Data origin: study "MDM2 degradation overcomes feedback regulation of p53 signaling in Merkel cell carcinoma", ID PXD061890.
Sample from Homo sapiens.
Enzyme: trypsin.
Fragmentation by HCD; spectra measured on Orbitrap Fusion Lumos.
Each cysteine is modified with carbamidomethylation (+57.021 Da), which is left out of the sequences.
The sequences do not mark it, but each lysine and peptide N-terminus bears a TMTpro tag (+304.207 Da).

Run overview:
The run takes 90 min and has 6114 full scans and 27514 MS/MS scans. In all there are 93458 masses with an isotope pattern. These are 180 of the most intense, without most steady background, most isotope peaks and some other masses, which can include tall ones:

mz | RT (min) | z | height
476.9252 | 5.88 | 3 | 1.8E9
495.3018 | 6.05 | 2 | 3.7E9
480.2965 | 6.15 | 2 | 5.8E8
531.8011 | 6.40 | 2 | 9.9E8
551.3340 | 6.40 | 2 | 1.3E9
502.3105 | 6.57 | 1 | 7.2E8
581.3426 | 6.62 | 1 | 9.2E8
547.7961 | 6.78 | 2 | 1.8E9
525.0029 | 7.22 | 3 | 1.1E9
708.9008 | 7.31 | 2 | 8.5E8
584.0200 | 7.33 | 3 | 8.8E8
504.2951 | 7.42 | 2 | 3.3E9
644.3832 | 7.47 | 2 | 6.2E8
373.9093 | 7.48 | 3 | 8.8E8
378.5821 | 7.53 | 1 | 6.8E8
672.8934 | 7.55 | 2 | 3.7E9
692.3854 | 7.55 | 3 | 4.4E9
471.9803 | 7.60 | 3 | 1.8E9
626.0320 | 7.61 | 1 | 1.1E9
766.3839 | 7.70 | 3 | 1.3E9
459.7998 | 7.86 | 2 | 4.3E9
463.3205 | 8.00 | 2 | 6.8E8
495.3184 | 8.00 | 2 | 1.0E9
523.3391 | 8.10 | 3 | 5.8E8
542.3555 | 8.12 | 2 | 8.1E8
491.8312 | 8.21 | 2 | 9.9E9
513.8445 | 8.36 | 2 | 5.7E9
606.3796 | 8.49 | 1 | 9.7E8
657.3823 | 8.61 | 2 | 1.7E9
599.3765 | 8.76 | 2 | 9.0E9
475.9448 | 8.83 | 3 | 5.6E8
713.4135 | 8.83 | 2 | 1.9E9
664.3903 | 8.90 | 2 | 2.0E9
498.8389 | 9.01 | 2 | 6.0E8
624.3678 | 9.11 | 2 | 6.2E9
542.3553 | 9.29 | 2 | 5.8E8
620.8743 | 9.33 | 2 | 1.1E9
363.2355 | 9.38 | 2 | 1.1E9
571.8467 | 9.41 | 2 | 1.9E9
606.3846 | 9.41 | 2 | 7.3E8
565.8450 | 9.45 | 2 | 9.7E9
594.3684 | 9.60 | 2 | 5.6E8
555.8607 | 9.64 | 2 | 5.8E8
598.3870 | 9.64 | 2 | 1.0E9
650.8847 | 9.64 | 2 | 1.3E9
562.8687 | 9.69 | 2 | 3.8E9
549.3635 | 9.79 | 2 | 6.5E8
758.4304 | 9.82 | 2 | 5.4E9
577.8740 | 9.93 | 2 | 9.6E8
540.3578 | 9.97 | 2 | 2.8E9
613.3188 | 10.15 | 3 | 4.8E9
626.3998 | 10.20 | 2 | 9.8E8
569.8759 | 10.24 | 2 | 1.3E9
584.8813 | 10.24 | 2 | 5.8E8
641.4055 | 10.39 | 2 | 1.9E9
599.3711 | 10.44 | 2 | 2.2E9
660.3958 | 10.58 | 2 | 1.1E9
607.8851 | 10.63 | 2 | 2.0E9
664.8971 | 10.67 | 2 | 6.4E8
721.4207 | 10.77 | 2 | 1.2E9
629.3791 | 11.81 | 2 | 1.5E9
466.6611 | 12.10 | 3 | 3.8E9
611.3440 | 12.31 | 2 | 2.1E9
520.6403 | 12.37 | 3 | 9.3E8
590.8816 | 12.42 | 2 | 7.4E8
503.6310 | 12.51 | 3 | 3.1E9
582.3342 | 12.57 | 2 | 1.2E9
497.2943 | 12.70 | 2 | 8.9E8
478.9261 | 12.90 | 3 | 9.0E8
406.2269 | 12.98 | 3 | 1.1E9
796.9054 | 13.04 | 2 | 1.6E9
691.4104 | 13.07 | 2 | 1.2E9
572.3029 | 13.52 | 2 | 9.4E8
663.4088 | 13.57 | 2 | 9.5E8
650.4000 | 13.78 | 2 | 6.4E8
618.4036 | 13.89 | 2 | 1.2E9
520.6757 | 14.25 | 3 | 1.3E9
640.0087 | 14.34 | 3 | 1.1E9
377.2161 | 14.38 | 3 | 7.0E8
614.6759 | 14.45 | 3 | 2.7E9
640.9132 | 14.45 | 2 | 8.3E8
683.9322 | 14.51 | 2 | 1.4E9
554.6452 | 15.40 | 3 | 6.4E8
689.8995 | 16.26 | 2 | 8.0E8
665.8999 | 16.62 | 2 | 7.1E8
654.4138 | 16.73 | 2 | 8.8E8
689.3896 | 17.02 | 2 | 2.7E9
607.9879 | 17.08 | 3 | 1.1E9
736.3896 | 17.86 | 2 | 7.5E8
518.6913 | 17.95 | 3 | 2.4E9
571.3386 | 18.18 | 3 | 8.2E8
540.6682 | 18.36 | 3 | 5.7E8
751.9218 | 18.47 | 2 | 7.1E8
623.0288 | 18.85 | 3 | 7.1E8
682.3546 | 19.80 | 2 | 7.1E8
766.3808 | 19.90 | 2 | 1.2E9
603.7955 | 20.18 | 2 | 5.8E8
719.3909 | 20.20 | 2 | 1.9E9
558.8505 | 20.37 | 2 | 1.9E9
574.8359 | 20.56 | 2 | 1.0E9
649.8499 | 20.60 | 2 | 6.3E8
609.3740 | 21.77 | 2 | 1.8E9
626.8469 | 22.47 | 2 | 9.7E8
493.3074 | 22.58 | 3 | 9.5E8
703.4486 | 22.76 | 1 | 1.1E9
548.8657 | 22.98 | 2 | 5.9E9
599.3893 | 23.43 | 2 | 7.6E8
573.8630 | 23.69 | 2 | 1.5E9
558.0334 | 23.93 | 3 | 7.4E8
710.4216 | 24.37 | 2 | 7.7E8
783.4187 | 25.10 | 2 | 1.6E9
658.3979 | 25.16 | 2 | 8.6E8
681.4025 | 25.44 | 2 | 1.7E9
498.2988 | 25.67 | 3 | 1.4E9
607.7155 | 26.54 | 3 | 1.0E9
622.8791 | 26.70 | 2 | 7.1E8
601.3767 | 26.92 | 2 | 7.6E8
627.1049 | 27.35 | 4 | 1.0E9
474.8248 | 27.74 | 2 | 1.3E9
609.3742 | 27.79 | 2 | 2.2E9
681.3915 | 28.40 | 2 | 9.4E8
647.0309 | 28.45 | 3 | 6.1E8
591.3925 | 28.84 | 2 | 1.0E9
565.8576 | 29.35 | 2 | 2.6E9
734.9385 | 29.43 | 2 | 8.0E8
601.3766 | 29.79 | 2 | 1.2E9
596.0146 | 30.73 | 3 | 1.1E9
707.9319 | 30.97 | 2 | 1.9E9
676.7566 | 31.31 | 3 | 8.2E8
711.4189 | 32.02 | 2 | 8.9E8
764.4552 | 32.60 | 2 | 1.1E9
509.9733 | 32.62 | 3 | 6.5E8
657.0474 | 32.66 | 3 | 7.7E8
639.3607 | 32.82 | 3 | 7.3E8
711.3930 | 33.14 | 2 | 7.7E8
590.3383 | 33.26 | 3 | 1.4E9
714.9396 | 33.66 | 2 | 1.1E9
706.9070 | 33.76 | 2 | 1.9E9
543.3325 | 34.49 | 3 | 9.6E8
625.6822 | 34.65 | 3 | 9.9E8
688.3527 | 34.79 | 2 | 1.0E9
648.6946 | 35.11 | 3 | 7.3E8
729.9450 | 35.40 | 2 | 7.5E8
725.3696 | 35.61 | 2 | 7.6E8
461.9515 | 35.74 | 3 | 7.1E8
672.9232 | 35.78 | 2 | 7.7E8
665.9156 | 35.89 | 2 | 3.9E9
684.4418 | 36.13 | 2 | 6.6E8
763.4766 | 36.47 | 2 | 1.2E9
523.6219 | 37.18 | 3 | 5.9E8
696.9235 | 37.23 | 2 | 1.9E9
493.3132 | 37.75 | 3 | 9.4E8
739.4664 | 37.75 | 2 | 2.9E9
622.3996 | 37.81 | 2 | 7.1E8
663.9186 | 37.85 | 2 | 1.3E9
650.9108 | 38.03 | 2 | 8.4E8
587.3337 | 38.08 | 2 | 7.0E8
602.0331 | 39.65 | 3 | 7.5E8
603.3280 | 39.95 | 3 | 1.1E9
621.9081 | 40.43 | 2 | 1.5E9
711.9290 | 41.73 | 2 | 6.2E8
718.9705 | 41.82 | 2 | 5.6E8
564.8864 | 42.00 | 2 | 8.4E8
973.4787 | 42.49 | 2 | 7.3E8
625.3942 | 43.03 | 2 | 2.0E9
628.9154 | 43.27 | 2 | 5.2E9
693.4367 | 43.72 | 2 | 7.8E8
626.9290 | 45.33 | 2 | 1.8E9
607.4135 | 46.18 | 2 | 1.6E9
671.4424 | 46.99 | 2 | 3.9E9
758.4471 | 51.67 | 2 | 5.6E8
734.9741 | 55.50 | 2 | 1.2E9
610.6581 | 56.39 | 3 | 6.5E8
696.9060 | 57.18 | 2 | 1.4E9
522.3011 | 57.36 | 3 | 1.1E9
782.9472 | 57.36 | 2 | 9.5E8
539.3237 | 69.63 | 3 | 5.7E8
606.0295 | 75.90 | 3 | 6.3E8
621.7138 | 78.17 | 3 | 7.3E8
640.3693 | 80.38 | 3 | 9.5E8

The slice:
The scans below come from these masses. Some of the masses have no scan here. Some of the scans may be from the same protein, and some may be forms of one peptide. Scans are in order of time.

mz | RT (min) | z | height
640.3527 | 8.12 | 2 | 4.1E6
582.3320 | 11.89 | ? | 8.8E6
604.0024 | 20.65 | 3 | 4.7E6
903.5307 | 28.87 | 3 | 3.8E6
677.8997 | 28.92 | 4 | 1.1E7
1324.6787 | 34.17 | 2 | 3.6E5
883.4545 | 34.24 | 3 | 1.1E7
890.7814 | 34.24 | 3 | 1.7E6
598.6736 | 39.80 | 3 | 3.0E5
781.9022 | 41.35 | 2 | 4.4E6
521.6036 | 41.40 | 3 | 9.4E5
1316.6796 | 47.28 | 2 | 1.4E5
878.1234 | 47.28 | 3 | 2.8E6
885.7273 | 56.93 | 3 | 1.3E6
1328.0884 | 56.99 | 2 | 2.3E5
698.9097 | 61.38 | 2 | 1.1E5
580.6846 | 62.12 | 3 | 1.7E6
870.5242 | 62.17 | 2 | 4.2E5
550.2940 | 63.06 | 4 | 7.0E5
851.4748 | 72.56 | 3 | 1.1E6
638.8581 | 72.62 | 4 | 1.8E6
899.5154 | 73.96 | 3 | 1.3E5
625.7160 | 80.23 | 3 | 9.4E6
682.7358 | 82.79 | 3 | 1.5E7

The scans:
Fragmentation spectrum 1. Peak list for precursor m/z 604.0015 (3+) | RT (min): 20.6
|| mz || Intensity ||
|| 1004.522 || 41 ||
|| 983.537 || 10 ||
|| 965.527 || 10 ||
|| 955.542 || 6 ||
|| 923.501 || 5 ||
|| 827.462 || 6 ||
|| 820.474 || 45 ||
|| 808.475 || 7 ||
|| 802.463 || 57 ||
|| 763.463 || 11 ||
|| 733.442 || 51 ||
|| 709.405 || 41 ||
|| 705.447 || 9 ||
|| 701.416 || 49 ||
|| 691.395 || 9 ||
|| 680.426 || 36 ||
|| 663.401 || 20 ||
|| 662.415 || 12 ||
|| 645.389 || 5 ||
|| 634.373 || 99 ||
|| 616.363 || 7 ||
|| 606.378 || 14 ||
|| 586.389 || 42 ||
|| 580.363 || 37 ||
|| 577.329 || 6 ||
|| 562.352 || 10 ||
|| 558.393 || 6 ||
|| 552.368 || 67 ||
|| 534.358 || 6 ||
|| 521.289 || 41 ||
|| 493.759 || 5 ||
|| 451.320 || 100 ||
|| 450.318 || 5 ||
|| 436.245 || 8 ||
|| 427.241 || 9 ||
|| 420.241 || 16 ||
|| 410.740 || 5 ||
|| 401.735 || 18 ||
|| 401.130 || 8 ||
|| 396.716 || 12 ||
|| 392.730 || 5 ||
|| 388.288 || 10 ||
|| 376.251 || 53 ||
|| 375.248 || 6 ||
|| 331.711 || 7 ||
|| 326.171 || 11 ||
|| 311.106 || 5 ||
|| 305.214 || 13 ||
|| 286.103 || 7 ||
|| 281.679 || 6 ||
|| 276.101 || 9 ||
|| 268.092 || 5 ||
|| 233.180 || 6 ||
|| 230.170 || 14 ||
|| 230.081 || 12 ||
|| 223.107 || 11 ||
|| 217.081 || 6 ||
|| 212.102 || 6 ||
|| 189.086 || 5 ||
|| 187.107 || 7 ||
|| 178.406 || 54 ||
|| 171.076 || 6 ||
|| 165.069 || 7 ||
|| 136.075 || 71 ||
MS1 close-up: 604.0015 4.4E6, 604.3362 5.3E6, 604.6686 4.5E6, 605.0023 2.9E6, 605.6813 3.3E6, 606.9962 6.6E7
Fragment assignments: [(451.320, "y1 +K"), (552.368, "y2 +T"), (680.426, "y3 +Q"), (827.462, "y4 +M(+15.99)"), (420.241, "b1 +D"), (521.289, "b2 +T"), (634.373, "b3 +L"), (733.442, "b4 +V"), (820.474, "b5 +S"), (983.537, "b6 +Y"), (534.358, "y2-H2O"), (662.415, "y3-H2O"), (663.401, "y3-NH3"), (331.711, "y3-H2O 2+"), (763.463, "y4-CH4SO"), (616.363, "b3-H2O"), (802.463, "b5-H2O"), (965.527, "b6-H2O"), (606.378, "a3"), (705.447, "a4"), (955.542, "a6"), (187.107, "int VS"), (276.101, "int M(+15.99)Q"), (311.106, "int YM(+15.99)"), (136.075, "immonium Y"), (305.214, "tag ion")]
Suggested sequence: DTLVSYM(+15.99)QTK
Confidence in the match: 99%
Source protein: E3 ubiquitin-protein ligase RNF213 (RNF213, Q63HN8)
Probable second peptide in the scan: APIDTSDVEEK (3+), giving y2 580.363, b3 586.389, b4 701.416, y3 709.405, y4 808.475, y5 923.501, b7 1004.522

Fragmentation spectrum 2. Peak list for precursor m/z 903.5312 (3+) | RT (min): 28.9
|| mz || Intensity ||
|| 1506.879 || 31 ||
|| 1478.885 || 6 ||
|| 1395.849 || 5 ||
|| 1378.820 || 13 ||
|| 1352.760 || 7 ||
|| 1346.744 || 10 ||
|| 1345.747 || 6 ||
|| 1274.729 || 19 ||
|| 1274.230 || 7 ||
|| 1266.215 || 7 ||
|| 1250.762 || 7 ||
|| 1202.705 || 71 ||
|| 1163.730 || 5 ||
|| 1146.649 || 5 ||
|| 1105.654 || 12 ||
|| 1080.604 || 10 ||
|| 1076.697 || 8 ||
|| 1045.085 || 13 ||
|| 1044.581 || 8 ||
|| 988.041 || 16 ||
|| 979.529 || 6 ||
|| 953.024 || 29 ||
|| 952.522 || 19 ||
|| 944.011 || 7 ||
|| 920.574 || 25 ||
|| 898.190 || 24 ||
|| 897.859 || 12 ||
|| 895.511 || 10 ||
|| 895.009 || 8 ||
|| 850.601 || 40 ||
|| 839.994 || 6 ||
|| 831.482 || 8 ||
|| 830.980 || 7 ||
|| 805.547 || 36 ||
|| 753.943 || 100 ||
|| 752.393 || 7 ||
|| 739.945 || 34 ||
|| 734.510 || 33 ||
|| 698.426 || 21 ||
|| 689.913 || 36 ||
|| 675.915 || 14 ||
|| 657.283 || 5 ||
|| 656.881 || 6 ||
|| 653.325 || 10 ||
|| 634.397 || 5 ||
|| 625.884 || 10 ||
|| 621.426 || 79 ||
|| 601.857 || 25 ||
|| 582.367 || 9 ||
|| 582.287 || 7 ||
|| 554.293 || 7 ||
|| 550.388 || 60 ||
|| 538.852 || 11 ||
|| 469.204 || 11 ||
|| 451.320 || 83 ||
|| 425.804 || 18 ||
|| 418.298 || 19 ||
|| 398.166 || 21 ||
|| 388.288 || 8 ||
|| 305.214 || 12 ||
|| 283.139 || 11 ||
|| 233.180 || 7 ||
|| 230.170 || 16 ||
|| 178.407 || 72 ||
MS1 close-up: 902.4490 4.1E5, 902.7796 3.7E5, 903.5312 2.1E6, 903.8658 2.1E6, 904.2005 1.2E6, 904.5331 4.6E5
Fragment assignments: [(451.320, "y1 +K"), (550.388, "y2 +V"), (621.426, "y3 +A"), (734.510, "y4 +L"), (805.547, "y5 +A"), (920.574, "y6 +D"), (1105.654, "y8 +GQ"), (1202.705, "y9 +P"), (601.857, "y9 2+"), (418.298, "b1 +L"), (850.601, "b2 +K"), (425.804, "b2 2+"), (1076.697, "b4 +PE"), (538.852, "b4 2+"), (1163.730, "b5 +S"), (582.367, "b5 2+"), (1250.762, "b6 +S"), (625.884, "b6 2+"), (1378.820, "b7 +Q"), (689.913, "b7 2+"), (1506.879, "b8 +Q"), (753.943, "b8 2+"), (830.980, "b10 2+ +PG"), (895.009, "b11 2+ +Q"), (952.522, "b12 2+ +D"), (988.041, "b13 2+ +A"), (1044.581, "b14 2+ +L"), (656.881, "y10-H2O 2+"), (944.011, "b12-NH3 2+"), (979.529, "b13-NH3 2+"), (1478.885, "a8"), (897.859, "p-NH3 3+"), (283.139, "int QPG"), (398.166, "int PGQD"), (469.204, "int PGQDA"), (582.287, "int PGQDAL"), (657.283, "int PESSQQ"), (305.214, "tag ion"), (831.482, "b10 2+ iso1"), (895.511, "b11 2+ iso1"), (898.190, "p-NH3 3+ iso1"), (953.024, "b12 2+ iso1"), (1045.085, "b14 2+ iso1")]
Suggested sequence: LKPESSQQPGQDALAVK
Confidence in the match: 99%
Source protein: E3 SUMO-protein ligase ZBED1 (ZBED1, O96006)

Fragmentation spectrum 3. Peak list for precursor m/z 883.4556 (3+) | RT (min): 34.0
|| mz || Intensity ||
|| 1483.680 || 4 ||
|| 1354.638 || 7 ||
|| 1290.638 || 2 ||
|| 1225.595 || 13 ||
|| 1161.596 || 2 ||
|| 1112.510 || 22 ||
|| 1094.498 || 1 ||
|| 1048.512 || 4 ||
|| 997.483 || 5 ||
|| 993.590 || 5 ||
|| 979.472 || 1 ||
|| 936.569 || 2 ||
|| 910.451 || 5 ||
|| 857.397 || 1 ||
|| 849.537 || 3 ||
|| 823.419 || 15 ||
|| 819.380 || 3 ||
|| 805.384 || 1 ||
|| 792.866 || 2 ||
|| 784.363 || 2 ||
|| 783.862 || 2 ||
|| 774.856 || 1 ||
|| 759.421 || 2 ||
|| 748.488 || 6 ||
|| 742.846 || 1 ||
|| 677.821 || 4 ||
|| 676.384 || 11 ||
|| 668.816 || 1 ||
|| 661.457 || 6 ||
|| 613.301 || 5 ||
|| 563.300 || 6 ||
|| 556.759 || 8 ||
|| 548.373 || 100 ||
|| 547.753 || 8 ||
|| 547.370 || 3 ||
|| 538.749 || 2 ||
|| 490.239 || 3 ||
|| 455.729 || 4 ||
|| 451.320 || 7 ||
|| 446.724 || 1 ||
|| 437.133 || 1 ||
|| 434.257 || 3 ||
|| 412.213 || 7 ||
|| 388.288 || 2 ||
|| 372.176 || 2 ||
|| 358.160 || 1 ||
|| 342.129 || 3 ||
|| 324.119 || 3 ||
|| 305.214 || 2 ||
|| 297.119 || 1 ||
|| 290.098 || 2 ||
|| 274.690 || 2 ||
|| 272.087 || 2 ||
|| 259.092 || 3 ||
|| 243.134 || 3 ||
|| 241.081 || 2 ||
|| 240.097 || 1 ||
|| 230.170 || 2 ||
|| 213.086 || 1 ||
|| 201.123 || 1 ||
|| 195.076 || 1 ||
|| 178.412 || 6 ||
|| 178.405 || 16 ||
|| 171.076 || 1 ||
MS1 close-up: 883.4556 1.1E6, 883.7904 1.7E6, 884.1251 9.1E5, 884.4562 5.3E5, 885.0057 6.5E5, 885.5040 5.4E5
Fragment assignments: [(451.320, "y1 +K"), (548.373, "y2 +P"), (274.690, "y2 2+"), (661.457, "y3 +I"), (748.488, "y4 +S"), (849.537, "y5 +T"), (936.569, "y6 +S"), (993.590, "y7 +G"), (434.257, "b1 +E"), (563.300, "b2 +E"), (676.384, "b3 +L"), (823.419, "b4 +M(+15.99)"), (910.451, "b5 +S"), (997.483, "b6 +S"), (1112.510, "b7 +D"), (1225.595, "b8 +L"), (1354.638, "b9 +E"), (1483.680, "b10 +E"), (759.421, "b4-CH4SO"), (979.472, "b6-H2O"), (1048.512, "b7-CH4SO"), (1094.498, "b7-H2O"), (1161.596, "b8-CH4SO"), (1290.638, "b9-CH4SO"), (201.123, "int SI"), (241.081, "int EE-H2O"), (243.134, "int EL"), (259.092, "int EE"), (272.087, "int SSD-H2O"), (290.098, "int SSD"), (358.160, "int DLE"), (372.176, "int LEE"), (437.133, "int M(+15.99)SSD"), (305.214, "tag ion")]
Suggested sequence: EELM(+15.99)SSDLEETAGSTSIPK
Confidence in the match: 99%
Source protein: Nucleolar protein 56 (NOP56, O00567)

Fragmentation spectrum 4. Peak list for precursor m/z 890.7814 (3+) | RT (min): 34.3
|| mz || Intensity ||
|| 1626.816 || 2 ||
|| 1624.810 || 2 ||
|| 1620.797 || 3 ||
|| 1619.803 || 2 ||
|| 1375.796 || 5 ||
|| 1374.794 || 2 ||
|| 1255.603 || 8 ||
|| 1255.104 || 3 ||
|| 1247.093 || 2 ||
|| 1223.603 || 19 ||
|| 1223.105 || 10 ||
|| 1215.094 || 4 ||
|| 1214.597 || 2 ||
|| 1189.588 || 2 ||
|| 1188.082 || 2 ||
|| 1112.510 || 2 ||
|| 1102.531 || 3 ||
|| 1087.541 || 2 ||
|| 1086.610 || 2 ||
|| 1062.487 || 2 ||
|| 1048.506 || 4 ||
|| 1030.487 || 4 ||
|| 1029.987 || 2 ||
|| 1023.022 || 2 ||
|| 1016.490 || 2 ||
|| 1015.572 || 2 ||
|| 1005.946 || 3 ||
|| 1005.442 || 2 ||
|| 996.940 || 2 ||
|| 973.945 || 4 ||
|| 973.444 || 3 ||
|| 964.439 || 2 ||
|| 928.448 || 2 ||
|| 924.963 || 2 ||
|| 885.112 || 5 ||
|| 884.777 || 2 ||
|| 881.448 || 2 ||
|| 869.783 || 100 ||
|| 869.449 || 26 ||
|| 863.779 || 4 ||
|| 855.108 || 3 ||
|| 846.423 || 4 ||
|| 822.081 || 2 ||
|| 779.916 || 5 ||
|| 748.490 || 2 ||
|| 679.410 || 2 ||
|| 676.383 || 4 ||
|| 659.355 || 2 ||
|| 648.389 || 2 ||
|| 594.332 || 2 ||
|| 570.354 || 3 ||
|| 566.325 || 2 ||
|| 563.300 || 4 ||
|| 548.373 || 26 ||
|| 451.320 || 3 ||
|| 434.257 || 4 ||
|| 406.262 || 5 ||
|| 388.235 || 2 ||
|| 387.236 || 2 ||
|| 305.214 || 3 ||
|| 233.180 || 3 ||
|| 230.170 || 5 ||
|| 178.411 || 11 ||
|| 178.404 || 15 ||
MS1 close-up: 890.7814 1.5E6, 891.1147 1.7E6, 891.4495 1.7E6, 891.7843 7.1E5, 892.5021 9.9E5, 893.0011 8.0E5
Fragment assignments: -
Suggested sequence: unidentified

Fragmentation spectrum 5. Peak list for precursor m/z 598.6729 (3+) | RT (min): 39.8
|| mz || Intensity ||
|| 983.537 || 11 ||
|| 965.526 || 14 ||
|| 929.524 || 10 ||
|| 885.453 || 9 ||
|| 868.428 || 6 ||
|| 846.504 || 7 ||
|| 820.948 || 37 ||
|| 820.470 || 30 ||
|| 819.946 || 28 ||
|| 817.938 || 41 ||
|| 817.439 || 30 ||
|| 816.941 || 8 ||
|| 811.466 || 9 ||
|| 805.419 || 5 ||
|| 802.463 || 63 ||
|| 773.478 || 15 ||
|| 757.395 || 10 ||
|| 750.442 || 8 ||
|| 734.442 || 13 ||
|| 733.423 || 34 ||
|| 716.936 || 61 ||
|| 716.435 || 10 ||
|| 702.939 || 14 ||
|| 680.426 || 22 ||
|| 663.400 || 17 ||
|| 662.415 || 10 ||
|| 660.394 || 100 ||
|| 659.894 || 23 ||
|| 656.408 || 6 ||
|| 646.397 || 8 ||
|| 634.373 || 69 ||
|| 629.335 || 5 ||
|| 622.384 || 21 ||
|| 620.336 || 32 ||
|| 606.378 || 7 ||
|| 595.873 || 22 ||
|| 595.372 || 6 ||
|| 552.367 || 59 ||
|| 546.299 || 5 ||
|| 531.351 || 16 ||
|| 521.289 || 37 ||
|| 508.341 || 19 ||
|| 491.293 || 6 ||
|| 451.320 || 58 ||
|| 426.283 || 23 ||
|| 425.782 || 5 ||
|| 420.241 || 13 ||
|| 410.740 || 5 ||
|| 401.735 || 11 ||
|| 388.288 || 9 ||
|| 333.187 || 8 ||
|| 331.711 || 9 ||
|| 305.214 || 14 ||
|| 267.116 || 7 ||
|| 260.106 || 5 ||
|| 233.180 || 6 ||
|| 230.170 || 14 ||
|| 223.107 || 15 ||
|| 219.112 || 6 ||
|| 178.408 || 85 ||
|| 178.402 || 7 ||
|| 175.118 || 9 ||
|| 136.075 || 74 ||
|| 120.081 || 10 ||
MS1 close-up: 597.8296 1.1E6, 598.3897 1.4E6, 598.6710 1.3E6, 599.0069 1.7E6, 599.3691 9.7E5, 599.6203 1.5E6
Compared with scan 1, this peptide measures about 15.99 Da lighter. Recurring here: scan 1's b1, b2, b3, b5, b6, y1, y2 and y3. Shifted by that mass: scan 1's y4 to 811.466.
Fragment assignments: [(451.320, "y1 +K"), (552.367, "y2 +T"), (680.426, "y3 +Q"), (811.466, "y4 +M"), (420.241, "b1 +D"), (521.289, "b2 +T"), (634.373, "b3 +L"), (820.470, "b5 +VS"), (983.537, "b6 +Y"), (662.415, "y3-H2O"), (663.400, "y3-NH3"), (331.711, "y3-H2O 2+"), (802.463, "b5-H2O"), (965.526, "b6-H2O"), (606.378, "a3"), (136.075, "immonium Y"), (305.214, "tag ion")]
Suggested sequence: DTLVSYMQTK
Confidence in the match: 99%
Source protein: E3 ubiquitin-protein ligase RNF213 (RNF213, Q63HN8)

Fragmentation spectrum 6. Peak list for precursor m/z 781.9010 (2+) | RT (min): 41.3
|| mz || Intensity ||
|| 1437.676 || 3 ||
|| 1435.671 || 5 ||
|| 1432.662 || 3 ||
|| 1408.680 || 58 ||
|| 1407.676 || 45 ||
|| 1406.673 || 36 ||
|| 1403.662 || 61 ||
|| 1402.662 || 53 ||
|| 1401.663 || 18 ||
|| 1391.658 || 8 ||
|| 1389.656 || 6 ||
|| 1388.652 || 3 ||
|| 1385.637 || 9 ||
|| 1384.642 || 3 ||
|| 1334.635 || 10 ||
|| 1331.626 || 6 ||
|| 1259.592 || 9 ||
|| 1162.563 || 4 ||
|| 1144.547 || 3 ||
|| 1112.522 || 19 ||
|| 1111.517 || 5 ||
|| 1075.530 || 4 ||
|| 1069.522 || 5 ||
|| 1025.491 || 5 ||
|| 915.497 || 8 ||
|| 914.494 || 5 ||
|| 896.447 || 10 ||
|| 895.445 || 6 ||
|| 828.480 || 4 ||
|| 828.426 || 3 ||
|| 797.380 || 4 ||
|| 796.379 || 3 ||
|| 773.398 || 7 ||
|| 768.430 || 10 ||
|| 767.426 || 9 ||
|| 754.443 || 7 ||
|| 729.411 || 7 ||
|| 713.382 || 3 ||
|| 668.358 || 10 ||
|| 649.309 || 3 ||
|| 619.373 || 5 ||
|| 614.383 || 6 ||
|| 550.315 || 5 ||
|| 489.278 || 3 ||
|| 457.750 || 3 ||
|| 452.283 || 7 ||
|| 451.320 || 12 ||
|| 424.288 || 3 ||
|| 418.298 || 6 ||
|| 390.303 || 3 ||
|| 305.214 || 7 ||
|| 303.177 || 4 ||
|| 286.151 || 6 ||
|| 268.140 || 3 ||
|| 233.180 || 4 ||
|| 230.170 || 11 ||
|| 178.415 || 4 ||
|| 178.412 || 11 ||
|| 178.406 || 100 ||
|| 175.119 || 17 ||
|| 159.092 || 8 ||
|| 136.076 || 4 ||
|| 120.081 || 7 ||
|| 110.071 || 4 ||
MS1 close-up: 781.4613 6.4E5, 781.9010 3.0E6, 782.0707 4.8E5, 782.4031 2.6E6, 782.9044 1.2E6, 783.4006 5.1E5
Fragment assignments: [(175.119, "y1 +R"), (303.177, "y2 +Q"), (489.278, "y4 +SV"), (649.309, "y5 +C"), (796.379, "y6 +F"), (895.445, "y7 +V"), (1111.517, "y9 +SE"), (452.283, "b1 +F"), (668.358, "b3 +SE"), (767.426, "b4 +V"), (914.494, "b5 +F"), (286.151, "y2-NH3"), (424.288, "a1"), (120.081, "immonium F"), (305.214, "tag ion")]
Suggested sequence: FSEVFCSVQR
Confidence in the match: 90%
Source protein: E3 ubiquitin-protein ligase RNF213 (RNF213, Q63HN8)

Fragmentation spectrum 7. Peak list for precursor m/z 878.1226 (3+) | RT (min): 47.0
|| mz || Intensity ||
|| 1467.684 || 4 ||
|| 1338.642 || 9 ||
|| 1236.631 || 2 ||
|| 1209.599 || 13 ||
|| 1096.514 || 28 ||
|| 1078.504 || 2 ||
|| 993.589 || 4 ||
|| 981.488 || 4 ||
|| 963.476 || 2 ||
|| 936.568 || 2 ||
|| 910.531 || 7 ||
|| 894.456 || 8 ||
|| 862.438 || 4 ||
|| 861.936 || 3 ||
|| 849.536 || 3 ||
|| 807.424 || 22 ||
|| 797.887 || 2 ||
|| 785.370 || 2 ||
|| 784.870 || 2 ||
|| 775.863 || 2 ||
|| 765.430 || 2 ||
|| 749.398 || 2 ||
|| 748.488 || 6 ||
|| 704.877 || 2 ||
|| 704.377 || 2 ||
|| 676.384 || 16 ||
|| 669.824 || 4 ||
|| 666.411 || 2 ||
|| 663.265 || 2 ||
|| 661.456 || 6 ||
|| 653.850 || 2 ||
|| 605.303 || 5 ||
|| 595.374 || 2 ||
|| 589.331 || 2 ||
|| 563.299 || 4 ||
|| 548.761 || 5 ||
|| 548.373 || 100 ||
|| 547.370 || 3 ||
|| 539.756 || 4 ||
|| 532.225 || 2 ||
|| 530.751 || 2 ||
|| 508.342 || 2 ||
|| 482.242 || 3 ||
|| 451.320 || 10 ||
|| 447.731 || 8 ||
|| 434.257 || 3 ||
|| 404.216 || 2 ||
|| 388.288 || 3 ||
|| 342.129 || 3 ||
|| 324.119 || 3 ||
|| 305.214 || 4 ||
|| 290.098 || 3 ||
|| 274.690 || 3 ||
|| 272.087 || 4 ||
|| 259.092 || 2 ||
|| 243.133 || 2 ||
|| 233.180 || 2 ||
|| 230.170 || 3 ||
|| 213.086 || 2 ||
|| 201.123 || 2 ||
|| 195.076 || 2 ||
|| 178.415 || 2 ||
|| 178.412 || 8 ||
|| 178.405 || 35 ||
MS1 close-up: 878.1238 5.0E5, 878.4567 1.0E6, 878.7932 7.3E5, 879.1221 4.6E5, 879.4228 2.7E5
Against scan 3, this peptide measures about 16.00 Da lighter. The peaks in common include that scan's y1, y2, y2 2+, y3, y4, y5, y6 and y7. Moved by the same mass: scan 3's b4 to 807.424, b5 to 894.456, b6 to 981.488, b7 to 1096.514, b8 to 1209.599.
Fragment assignments: [(451.320, "y1 +K"), (548.373, "y2 +P"), (274.690, "y2 2+"), (661.456, "y3 +I"), (748.488, "y4 +S"), (849.536, "y5 +T"), (936.568, "y6 +S"), (993.589, "y7 +G"), (434.257, "b1 +E"), (563.299, "b2 +E"), (676.384, "b3 +L"), (807.424, "b4 +M"), (894.456, "b5 +S"), (981.488, "b6 +S"), (1096.514, "b7 +D"), (1209.599, "b8 +L"), (1338.642, "b9 +E"), (1467.684, "b10 +E"), (963.476, "b6-H2O"), (1078.504, "b7-H2O"), (201.123, "int SI"), (243.133, "int EL"), (259.092, "int EE"), (272.087, "int SSD-H2O"), (290.098, "int SSD"), (305.214, "tag ion")]
Suggested sequence: EELMSSDLEETAGSTSIPK
Confidence in the match: 99%
Source protein: Nucleolar protein 56 (NOP56, O00567)

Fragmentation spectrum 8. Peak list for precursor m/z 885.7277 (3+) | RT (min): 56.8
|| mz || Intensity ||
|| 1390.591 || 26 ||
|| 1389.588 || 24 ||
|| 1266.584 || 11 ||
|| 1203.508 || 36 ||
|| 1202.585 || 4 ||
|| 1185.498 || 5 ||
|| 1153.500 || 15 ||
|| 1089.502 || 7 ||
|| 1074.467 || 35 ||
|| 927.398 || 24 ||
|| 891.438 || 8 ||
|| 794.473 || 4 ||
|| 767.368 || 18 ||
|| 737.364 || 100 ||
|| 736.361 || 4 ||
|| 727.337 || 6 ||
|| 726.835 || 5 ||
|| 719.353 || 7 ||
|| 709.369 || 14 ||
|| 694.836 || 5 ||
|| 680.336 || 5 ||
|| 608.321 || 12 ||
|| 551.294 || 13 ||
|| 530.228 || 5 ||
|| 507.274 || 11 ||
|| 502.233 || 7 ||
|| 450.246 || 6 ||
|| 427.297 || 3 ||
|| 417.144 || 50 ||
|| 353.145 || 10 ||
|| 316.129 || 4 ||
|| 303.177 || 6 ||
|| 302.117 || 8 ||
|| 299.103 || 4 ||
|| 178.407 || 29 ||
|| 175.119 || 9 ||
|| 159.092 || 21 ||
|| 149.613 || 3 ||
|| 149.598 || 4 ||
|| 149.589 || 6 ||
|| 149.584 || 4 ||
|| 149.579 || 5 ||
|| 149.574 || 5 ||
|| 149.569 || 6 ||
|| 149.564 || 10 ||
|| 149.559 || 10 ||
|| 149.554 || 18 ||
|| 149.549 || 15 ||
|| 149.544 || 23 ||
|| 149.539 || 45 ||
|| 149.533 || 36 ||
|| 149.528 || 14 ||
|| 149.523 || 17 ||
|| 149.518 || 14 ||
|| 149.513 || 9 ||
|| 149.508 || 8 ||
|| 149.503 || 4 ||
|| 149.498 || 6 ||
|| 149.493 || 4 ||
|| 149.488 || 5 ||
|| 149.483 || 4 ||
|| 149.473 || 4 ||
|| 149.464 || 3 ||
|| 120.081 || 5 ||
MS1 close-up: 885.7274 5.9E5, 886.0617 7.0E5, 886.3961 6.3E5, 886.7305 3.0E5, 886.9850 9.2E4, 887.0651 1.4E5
Fragment assignments: [(175.119, "y1 +R"), (303.177, "y2 +Q"), (450.246, "y3 +F"), (551.294, "y4 +T"), (680.336, "y5 +E"), (767.368, "y6 +S"), (927.398, "y7 +C"), (1074.467, "y8 +F"), (1203.508, "y9 +E"), (1389.588, "y10 +W"), (507.274, "b2 +SD"), (608.321, "b3 +T"), (737.364, "b4 +E"), (891.438, "b6 +PG"), (1153.500, "b8 +M(+15.99)D"), (1266.584, "b9 +L"), (1185.498, "y9-H2O"), (719.353, "b4-H2O"), (1089.502, "b8-CH4SO"), (1202.585, "b9-CH4SO"), (709.369, "a4"), (302.117, "int PGM(+15.99)"), (316.129, "int WE"), (417.144, "int PGM(+15.99)D"), (530.228, "int PGM(+15.99)DL"), (120.081, "immonium F"), (159.092, "immonium W"), (1390.591, "y10 iso1")]
Suggested sequence: SDTEPGM(+15.99)DLWEFCSETFQR
Confidence in the match: 98%
Source protein: E3 ubiquitin-protein ligase RNF213 (RNF213, Q63HN8)

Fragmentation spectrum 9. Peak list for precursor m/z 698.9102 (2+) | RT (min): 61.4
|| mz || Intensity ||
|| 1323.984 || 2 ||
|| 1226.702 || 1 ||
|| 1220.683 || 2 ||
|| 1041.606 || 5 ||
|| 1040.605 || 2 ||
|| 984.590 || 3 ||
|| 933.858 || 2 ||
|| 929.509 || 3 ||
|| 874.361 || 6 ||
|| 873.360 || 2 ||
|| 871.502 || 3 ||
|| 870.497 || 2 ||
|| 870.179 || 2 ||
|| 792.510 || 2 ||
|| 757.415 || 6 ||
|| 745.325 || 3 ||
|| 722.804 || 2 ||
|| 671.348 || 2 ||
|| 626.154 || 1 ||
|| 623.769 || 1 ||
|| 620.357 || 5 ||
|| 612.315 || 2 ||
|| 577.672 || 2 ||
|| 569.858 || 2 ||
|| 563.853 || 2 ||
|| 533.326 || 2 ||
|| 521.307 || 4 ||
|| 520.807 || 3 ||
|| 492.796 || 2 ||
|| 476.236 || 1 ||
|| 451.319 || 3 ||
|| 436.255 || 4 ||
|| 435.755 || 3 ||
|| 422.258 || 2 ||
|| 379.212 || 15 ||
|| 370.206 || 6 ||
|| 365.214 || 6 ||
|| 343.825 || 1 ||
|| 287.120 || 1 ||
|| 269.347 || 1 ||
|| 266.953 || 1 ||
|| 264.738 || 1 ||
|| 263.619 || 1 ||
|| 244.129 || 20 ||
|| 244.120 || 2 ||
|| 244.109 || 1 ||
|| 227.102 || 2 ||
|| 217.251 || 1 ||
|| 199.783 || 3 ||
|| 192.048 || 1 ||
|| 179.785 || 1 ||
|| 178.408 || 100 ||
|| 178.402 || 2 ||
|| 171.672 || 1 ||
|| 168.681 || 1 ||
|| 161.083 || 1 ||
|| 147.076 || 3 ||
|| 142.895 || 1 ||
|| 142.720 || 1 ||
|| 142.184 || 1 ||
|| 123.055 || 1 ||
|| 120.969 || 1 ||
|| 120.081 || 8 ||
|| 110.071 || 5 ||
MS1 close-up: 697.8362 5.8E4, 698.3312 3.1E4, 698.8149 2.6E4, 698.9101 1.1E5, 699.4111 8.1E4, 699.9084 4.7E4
Fragment assignments: [(147.076, "y1 +Q"), (244.129, "y2 +P"), (533.326, "b2 +DL"), (620.357, "b3 +S"), (757.415, "b4 +H"), (870.497, "b5 +I"), (435.755, "b5 2+"), (1040.605, "b7 +LG"), (520.807, "b7 2+"), (227.102, "y2-NH3"), (110.071, "immonium H"), (521.307, "b7 2+ iso1")]
Suggested sequence: DLSHILGIPQ
Confidence in the match: 99%
Source protein: E3 ubiquitin-protein ligase RNF213 (RNF213, Q63HN8)

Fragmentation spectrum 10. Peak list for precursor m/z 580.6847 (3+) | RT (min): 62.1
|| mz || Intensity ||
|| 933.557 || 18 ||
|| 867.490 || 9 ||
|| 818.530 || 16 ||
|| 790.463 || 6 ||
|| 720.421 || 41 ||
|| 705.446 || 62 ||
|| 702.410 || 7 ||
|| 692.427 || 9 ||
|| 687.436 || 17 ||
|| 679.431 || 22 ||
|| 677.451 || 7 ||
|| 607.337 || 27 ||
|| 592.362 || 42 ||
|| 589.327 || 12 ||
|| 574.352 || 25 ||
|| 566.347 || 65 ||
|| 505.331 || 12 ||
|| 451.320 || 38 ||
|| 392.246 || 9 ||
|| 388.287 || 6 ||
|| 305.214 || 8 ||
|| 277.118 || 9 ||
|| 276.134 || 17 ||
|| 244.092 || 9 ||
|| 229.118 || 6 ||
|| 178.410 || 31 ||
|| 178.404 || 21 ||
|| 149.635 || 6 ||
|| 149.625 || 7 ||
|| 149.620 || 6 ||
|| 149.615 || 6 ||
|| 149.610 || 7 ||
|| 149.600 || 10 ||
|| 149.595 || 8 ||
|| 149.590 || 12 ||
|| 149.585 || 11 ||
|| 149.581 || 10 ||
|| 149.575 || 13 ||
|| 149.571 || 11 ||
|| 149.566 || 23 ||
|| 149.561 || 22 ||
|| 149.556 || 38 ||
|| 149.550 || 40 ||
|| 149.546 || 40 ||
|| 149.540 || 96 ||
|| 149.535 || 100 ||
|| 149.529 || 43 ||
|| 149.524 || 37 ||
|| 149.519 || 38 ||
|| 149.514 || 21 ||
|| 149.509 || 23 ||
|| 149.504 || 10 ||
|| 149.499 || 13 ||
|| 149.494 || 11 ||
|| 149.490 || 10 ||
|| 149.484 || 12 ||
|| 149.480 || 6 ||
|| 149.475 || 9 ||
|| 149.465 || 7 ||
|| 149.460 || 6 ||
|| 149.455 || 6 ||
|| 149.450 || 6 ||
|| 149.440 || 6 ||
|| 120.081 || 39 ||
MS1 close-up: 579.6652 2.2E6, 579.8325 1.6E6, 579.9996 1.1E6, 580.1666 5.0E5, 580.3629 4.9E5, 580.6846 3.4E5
Fragment assignments: [(451.320, "y1 +K"), (566.347, "y2 +D"), (679.431, "y3 +L"), (392.246, "b1 +S"), (505.331, "b2 +I"), (592.362, "b3 +S"), (705.446, "b4 +L"), (818.530, "b5 +L"), (933.557, "b6 +D"), (790.463, "y4-NH3"), (574.352, "b3-H2O"), (687.436, "b4-H2O"), (677.451, "a4"), (305.214, "tag ion")]
Suggested sequence: SISLLDQLDK
Confidence in the match: 99%
Source protein: Nucleolar protein 56 (NOP56, O00567)

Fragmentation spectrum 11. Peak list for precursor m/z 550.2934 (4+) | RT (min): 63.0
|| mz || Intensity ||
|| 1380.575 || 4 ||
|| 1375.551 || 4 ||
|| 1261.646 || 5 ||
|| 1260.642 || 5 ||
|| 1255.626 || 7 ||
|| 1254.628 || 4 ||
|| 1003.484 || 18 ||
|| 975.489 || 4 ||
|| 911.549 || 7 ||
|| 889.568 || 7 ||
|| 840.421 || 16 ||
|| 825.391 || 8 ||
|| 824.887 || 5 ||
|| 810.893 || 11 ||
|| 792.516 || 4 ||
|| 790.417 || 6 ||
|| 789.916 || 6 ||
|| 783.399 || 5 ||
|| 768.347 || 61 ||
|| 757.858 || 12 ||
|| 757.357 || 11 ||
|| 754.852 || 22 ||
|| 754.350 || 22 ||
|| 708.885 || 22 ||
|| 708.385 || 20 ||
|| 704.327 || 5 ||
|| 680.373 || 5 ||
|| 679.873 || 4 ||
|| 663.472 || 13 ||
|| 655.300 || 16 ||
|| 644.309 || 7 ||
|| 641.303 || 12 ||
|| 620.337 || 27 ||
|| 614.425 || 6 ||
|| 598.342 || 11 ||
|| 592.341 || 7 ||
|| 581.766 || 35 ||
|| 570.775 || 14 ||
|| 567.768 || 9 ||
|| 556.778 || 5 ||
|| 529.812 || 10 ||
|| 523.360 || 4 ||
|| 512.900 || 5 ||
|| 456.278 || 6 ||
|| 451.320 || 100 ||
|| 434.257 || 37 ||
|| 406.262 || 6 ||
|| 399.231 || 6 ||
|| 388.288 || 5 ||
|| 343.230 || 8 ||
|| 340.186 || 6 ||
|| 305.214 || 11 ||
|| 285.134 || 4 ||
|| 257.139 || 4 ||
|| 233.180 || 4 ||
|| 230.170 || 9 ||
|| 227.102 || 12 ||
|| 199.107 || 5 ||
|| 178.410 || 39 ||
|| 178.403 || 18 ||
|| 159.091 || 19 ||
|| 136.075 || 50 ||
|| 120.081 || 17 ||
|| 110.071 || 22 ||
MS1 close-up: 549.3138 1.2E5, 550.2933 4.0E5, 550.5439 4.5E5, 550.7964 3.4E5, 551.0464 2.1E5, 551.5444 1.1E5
Fragment assignments: [(451.320, "y1 +K"), (663.472, "y3 +LV"), (911.549, "y5 +PE(+21.98)"), (456.278, "y5 2+"), (529.812, "y6 2+ +F"), (598.342, "y7 2+ +H"), (399.231, "y7 3+"), (679.873, "y8 2+ +Y"), (708.385, "y9 2+ +G"), (789.916, "y10 2+ +Y"), (434.257, "b1 +E"), (620.337, "b2 +W"), (783.399, "b3 +Y"), (840.421, "b4 +G"), (1003.484, "b5 +Y"), (570.775, "b6 2+ +H"), (644.309, "b7 2+ +F"), (768.347, "b9 2+ +PE(+21.98)"), (824.887, "b10 2+ +L"), (406.262, "a1"), (592.341, "a2"), (975.489, "a5"), (257.139, "int HF-CO"), (285.134, "int HF"), (110.071, "immonium H"), (120.081, "immonium F"), (136.075, "immonium Y"), (159.091, "immonium W"), (305.214, "tag ion"), (680.373, "y8 2+ iso1"), (708.885, "y9 2+ iso1"), (790.417, "y10 2+ iso1"), (825.391, "b10 2+ iso1")]
Suggested sequence: EWYGYHFPELVK plus a sodium ion in place of a proton (+21.982 Da), site not determined
Confidence in the match: 90%
Source protein: Nucleolar protein 56 (NOP56, O00567)

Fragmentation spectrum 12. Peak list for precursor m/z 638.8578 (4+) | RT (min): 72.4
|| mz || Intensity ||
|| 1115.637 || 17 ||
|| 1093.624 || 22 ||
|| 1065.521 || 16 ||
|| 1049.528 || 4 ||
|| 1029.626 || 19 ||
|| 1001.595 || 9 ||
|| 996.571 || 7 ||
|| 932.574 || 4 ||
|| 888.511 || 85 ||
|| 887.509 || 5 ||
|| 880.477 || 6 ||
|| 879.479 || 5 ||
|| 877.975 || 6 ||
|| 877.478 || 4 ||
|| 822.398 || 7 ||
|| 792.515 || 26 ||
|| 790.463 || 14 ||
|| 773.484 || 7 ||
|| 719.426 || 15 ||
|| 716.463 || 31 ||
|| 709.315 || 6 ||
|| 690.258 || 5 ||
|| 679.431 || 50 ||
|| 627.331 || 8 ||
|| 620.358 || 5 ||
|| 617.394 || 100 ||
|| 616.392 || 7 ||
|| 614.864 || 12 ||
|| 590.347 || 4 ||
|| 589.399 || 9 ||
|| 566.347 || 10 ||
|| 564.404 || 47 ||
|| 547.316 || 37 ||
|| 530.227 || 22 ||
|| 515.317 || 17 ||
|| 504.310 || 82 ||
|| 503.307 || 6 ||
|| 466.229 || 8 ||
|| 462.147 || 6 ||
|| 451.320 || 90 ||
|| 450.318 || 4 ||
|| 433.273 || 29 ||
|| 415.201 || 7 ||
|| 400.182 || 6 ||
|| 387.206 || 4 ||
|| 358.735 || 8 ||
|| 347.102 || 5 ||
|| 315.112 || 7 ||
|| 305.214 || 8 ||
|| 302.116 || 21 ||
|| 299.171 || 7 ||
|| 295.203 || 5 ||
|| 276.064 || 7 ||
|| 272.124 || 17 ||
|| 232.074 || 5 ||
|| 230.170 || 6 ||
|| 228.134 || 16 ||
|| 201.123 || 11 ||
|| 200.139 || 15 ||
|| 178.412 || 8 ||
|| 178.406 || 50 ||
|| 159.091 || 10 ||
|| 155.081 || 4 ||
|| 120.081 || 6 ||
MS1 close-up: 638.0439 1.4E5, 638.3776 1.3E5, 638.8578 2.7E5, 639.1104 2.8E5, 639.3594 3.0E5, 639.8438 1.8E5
Fragment assignments: [(451.320, "y1 +K"), (564.404, "y2 +L"), (679.431, "y3 +D"), (792.515, "y4 +L"), (996.571, "y6 +GM(+15.99)"), (1093.624, "y7 +P"), (547.316, "y7 2+"), (627.331, "y8 2+ +C"), (433.273, "b1 +Q"), (504.310, "b2 +A"), (617.394, "b3 +I"), (716.463, "b4 +V"), (773.484, "b5 +G"), (888.511, "b6 +D"), (1001.595, "b7 +I"), (1115.637, "b8 +N"), (932.574, "y6-CH4SO"), (1029.626, "y7-CH4SO"), (515.317, "y7-CH4SO 2+"), (589.399, "a3"), (155.081, "int PG"), (200.139, "int IN-CO"), (228.134, "int IN"), (232.074, "int AC"), (272.124, "int VGD"), (299.171, "int NIA"), (302.116, "int PGM(+15.99)"), (315.112, "int CPG"), (400.182, "int GDIN"), (415.201, "int PGM(+15.99)L"), (462.147, "int CPGM(+15.99)"), (530.227, "int PGM(+15.99)LD"), (305.214, "tag ion")]
Suggested sequence: QAIVGDINIACPGM(+15.99)LDLK
Confidence in the match: 99%
Source protein: Acyl-CoA-binding domain-containing protein 7 (ACBD7, Q8N6N7)

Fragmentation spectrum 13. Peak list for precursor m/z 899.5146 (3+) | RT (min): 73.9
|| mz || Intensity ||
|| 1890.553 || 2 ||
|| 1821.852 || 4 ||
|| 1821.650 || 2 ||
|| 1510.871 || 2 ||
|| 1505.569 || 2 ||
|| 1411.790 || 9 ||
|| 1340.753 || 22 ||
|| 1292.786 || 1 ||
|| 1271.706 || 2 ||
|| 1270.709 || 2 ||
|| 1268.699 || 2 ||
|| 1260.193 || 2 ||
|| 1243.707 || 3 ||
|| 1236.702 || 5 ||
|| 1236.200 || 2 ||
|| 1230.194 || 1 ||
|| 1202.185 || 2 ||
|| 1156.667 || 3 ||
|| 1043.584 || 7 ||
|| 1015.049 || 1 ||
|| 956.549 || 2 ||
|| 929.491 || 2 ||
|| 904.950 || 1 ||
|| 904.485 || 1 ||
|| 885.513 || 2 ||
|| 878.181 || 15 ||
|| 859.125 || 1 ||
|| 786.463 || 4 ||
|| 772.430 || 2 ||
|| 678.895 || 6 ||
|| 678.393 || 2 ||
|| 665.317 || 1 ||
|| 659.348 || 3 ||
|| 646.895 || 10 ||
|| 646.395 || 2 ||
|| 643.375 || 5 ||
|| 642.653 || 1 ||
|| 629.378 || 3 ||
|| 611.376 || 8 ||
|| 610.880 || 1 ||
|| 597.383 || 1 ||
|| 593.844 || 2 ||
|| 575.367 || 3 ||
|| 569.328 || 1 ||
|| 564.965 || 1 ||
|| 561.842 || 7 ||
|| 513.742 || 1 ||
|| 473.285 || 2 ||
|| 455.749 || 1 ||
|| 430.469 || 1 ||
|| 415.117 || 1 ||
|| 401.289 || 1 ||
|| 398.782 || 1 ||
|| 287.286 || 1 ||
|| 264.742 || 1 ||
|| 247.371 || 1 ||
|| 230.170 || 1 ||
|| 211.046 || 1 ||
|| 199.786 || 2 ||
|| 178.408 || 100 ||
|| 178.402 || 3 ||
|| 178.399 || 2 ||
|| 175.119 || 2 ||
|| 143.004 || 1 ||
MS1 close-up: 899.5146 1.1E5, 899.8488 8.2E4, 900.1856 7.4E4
Fragment assignments: [(175.119, "y1 +R"), (473.285, "y5"), (659.348, "y7 +GE"), (772.430, "y8 +I"), (885.513, "y9 +L"), (956.549, "y10 +A"), (1043.584, "y11 +S"), (1156.667, "y12 +L"), (1243.707, "y13 +S"), (1340.753, "y14 +P"), (1411.790, "y15 +A"), (1510.871, "y16 +V"), (593.844, "b5 2+"), (643.375, "b6 2+ +V"), (678.895, "b7 2+ +A"), (1292.786, "b7-CH4SO"), (878.181, "p-CH4SO 3+"), (569.328, "int PSLSAL")]
Suggested sequence: SKM(+15.99)SQVAPSLSALIGEAVGAR
Confidence in the match: 99%
Source protein: Nucleolar protein 56 (NOP56, O00567)

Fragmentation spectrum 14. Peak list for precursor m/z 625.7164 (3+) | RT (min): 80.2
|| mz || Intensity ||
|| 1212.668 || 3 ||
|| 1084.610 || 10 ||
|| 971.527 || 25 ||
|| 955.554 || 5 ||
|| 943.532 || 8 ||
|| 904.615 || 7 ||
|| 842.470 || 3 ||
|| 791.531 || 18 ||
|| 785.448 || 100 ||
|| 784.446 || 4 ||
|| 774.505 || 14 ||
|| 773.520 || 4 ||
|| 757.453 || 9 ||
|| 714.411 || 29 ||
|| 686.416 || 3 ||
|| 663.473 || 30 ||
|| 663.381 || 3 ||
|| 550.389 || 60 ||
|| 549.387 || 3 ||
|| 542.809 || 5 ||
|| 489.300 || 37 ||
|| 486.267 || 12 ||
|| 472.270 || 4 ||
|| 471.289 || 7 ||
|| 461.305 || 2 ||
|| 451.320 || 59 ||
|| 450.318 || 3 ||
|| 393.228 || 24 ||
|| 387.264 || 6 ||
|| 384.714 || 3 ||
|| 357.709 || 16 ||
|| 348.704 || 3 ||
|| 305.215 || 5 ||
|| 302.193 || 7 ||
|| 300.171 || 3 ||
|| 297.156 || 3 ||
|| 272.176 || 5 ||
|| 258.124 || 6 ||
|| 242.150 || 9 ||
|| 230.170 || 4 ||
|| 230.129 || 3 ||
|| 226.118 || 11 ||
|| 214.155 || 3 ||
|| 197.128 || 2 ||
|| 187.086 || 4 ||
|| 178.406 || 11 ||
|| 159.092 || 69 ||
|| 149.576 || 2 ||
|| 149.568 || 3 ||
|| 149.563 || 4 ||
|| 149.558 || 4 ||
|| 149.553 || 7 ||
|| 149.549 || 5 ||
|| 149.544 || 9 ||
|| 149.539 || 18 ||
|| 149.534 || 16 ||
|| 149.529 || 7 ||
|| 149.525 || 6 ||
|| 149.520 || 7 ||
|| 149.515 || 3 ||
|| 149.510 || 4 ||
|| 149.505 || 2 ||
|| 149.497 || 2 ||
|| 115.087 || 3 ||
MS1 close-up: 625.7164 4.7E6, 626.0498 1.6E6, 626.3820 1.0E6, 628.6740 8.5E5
Fragment assignments: [(451.320, "y1 +K"), (550.389, "y2 +V"), (663.473, "y3 +L"), (791.531, "y4 +Q"), (904.615, "y5 +L"), (489.300, "b2 +PS"), (714.411, "b4 +PQ"), (785.448, "b5 +A"), (971.527, "b6 +W"), (1084.610, "b7 +L"), (1212.668, "b8 +Q"), (773.520, "y4-H2O"), (774.505, "y4-NH3"), (471.289, "b2-H2O"), (461.305, "a2"), (686.416, "a4"), (757.453, "a5"), (943.532, "a6"), (214.155, "int LQ-CO"), (226.118, "int PQ"), (230.129, "int AW-CO"), (242.150, "int LQ"), (258.124, "int AW"), (272.176, "int WL-CO"), (297.156, "int PQA"), (300.171, "int WL"), (159.092, "immonium W"), (305.215, "tag ion")]
Suggested sequence: PSPQAWLQLVK
Confidence in the match: 99%
Source protein: E3 ubiquitin-protein ligase RNF213 (RNF213, Q63HN8)

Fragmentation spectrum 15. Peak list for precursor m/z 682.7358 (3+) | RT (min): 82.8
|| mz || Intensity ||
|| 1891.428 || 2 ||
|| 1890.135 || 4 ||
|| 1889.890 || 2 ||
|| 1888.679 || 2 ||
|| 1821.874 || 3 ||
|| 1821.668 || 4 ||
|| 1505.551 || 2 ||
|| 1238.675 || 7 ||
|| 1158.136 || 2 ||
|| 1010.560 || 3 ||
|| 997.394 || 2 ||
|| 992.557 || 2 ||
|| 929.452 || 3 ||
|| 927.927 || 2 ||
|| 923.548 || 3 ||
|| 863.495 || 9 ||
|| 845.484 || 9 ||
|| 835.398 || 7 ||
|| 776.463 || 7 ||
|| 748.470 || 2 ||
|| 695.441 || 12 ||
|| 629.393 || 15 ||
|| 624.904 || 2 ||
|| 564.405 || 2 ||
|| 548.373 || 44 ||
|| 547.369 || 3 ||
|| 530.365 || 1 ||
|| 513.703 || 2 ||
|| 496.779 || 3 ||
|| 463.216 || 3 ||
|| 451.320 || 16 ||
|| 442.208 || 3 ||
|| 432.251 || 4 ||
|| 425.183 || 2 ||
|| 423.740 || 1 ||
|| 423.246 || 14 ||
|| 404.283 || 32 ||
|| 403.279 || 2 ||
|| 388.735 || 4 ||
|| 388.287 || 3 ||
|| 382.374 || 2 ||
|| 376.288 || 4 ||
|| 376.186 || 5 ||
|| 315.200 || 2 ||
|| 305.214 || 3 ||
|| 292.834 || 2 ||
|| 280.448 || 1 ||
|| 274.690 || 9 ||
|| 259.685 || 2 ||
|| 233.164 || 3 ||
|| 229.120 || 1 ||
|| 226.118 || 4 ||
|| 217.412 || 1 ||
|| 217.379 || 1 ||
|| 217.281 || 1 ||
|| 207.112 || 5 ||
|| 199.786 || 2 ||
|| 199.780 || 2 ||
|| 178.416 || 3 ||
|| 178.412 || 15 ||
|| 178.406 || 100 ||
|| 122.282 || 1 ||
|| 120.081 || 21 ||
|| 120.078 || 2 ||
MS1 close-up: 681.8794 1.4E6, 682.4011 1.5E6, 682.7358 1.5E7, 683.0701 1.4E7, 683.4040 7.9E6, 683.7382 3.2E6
Fragment assignments: [(451.320, "y1 +K"), (548.373, "y2 +P"), (274.690, "y2 2+"), (695.441, "y3 +F"), (923.548, "y5 +DI"), (404.283, "b1 +V"), (629.393, "b3 +PQ"), (776.463, "b4 +F"), (863.495, "b5 +S"), (1010.560, "b6 +F"), (1238.675, "b8 +LD"), (530.365, "y2-H2O"), (845.484, "b5-H2O"), (992.557, "b6-H2O"), (376.288, "a1"), (748.470, "a4"), (226.118, "int PQ"), (229.120, "int LD"), (376.186, "int FLD"), (463.216, "int SFLD"), (120.081, "immonium F"), (305.214, "tag ion")]
Suggested sequence: VPQFSFLDIFPK
Confidence in the match: 99%
Source protein: E3 ubiquitin-protein ligase RNF213 (RNF213, Q63HN8)

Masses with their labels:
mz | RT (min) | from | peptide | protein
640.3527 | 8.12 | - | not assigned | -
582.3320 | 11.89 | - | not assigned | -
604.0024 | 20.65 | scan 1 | DTLVSYM(+15.99)QTK | RNF213
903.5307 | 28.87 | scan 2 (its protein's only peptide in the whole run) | LKPESSQQPGQDALAVK | ZBED1 (rests on one peptide)
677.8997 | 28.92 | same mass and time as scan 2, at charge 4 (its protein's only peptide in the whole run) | LKPESSQQPGQDALAVK | ZBED1 (rests on one peptide)
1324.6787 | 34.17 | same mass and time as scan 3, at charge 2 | EELM(+15.99)SSDLEETAGSTSIPK | NOP56
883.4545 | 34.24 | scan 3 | EELM(+15.99)SSDLEETAGSTSIPK | NOP56
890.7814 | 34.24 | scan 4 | not assigned | -
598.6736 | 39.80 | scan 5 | DTLVSYMQTK | RNF213
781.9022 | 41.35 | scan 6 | FSEVFCSVQR | RNF213
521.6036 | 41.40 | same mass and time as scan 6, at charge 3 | FSEVFCSVQR | RNF213
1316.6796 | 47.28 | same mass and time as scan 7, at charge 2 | EELMSSDLEETAGSTSIPK | NOP56
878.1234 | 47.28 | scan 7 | EELMSSDLEETAGSTSIPK | NOP56
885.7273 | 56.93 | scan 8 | SDTEPGM(+15.99)DLWEFCSETFQR | RNF213
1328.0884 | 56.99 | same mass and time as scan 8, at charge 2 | SDTEPGM(+15.99)DLWEFCSETFQR | RNF213
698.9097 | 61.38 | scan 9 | DLSHILGIPQ | RNF213
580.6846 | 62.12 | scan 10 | SISLLDQLDK | NOP56
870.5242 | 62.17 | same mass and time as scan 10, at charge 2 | SISLLDQLDK | NOP56
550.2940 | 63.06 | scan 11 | EWYGYHFPELVK and a sodium ion in place of a proton (+21.982 Da), position not fixed by the fragments | NOP56
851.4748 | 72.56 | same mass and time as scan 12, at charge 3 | QAIVGDINIACPGM(+15.99)LDLK | ACBD7
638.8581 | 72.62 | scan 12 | QAIVGDINIACPGM(+15.99)LDLK | ACBD7
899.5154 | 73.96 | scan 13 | SKM(+15.99)SQVAPSLSALIGEAVGAR | NOP56
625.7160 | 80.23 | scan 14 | PSPQAWLQLVK | RNF213
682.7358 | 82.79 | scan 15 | VPQFSFLDIFPK | RNF213

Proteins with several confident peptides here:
- Scans 1, 5, 6, 8, 9, 14 and 15: 6 peptides of E3 ubiquitin-protein ligase RNF213 (RNF213, Q63HN8). These scans cover residues 661-670, 1609-1618, 2118-2129, 2148-2166, 3877-3887 and 5160-5169 of its 5207 residues.
- Scans 3, 7, 10, 11 and 13: 4 peptides of Nucleolar protein 56 (NOP56, O00567). These scans cover residues 171-180, 191-202, 287-307 and 515-533 of its 594 residues.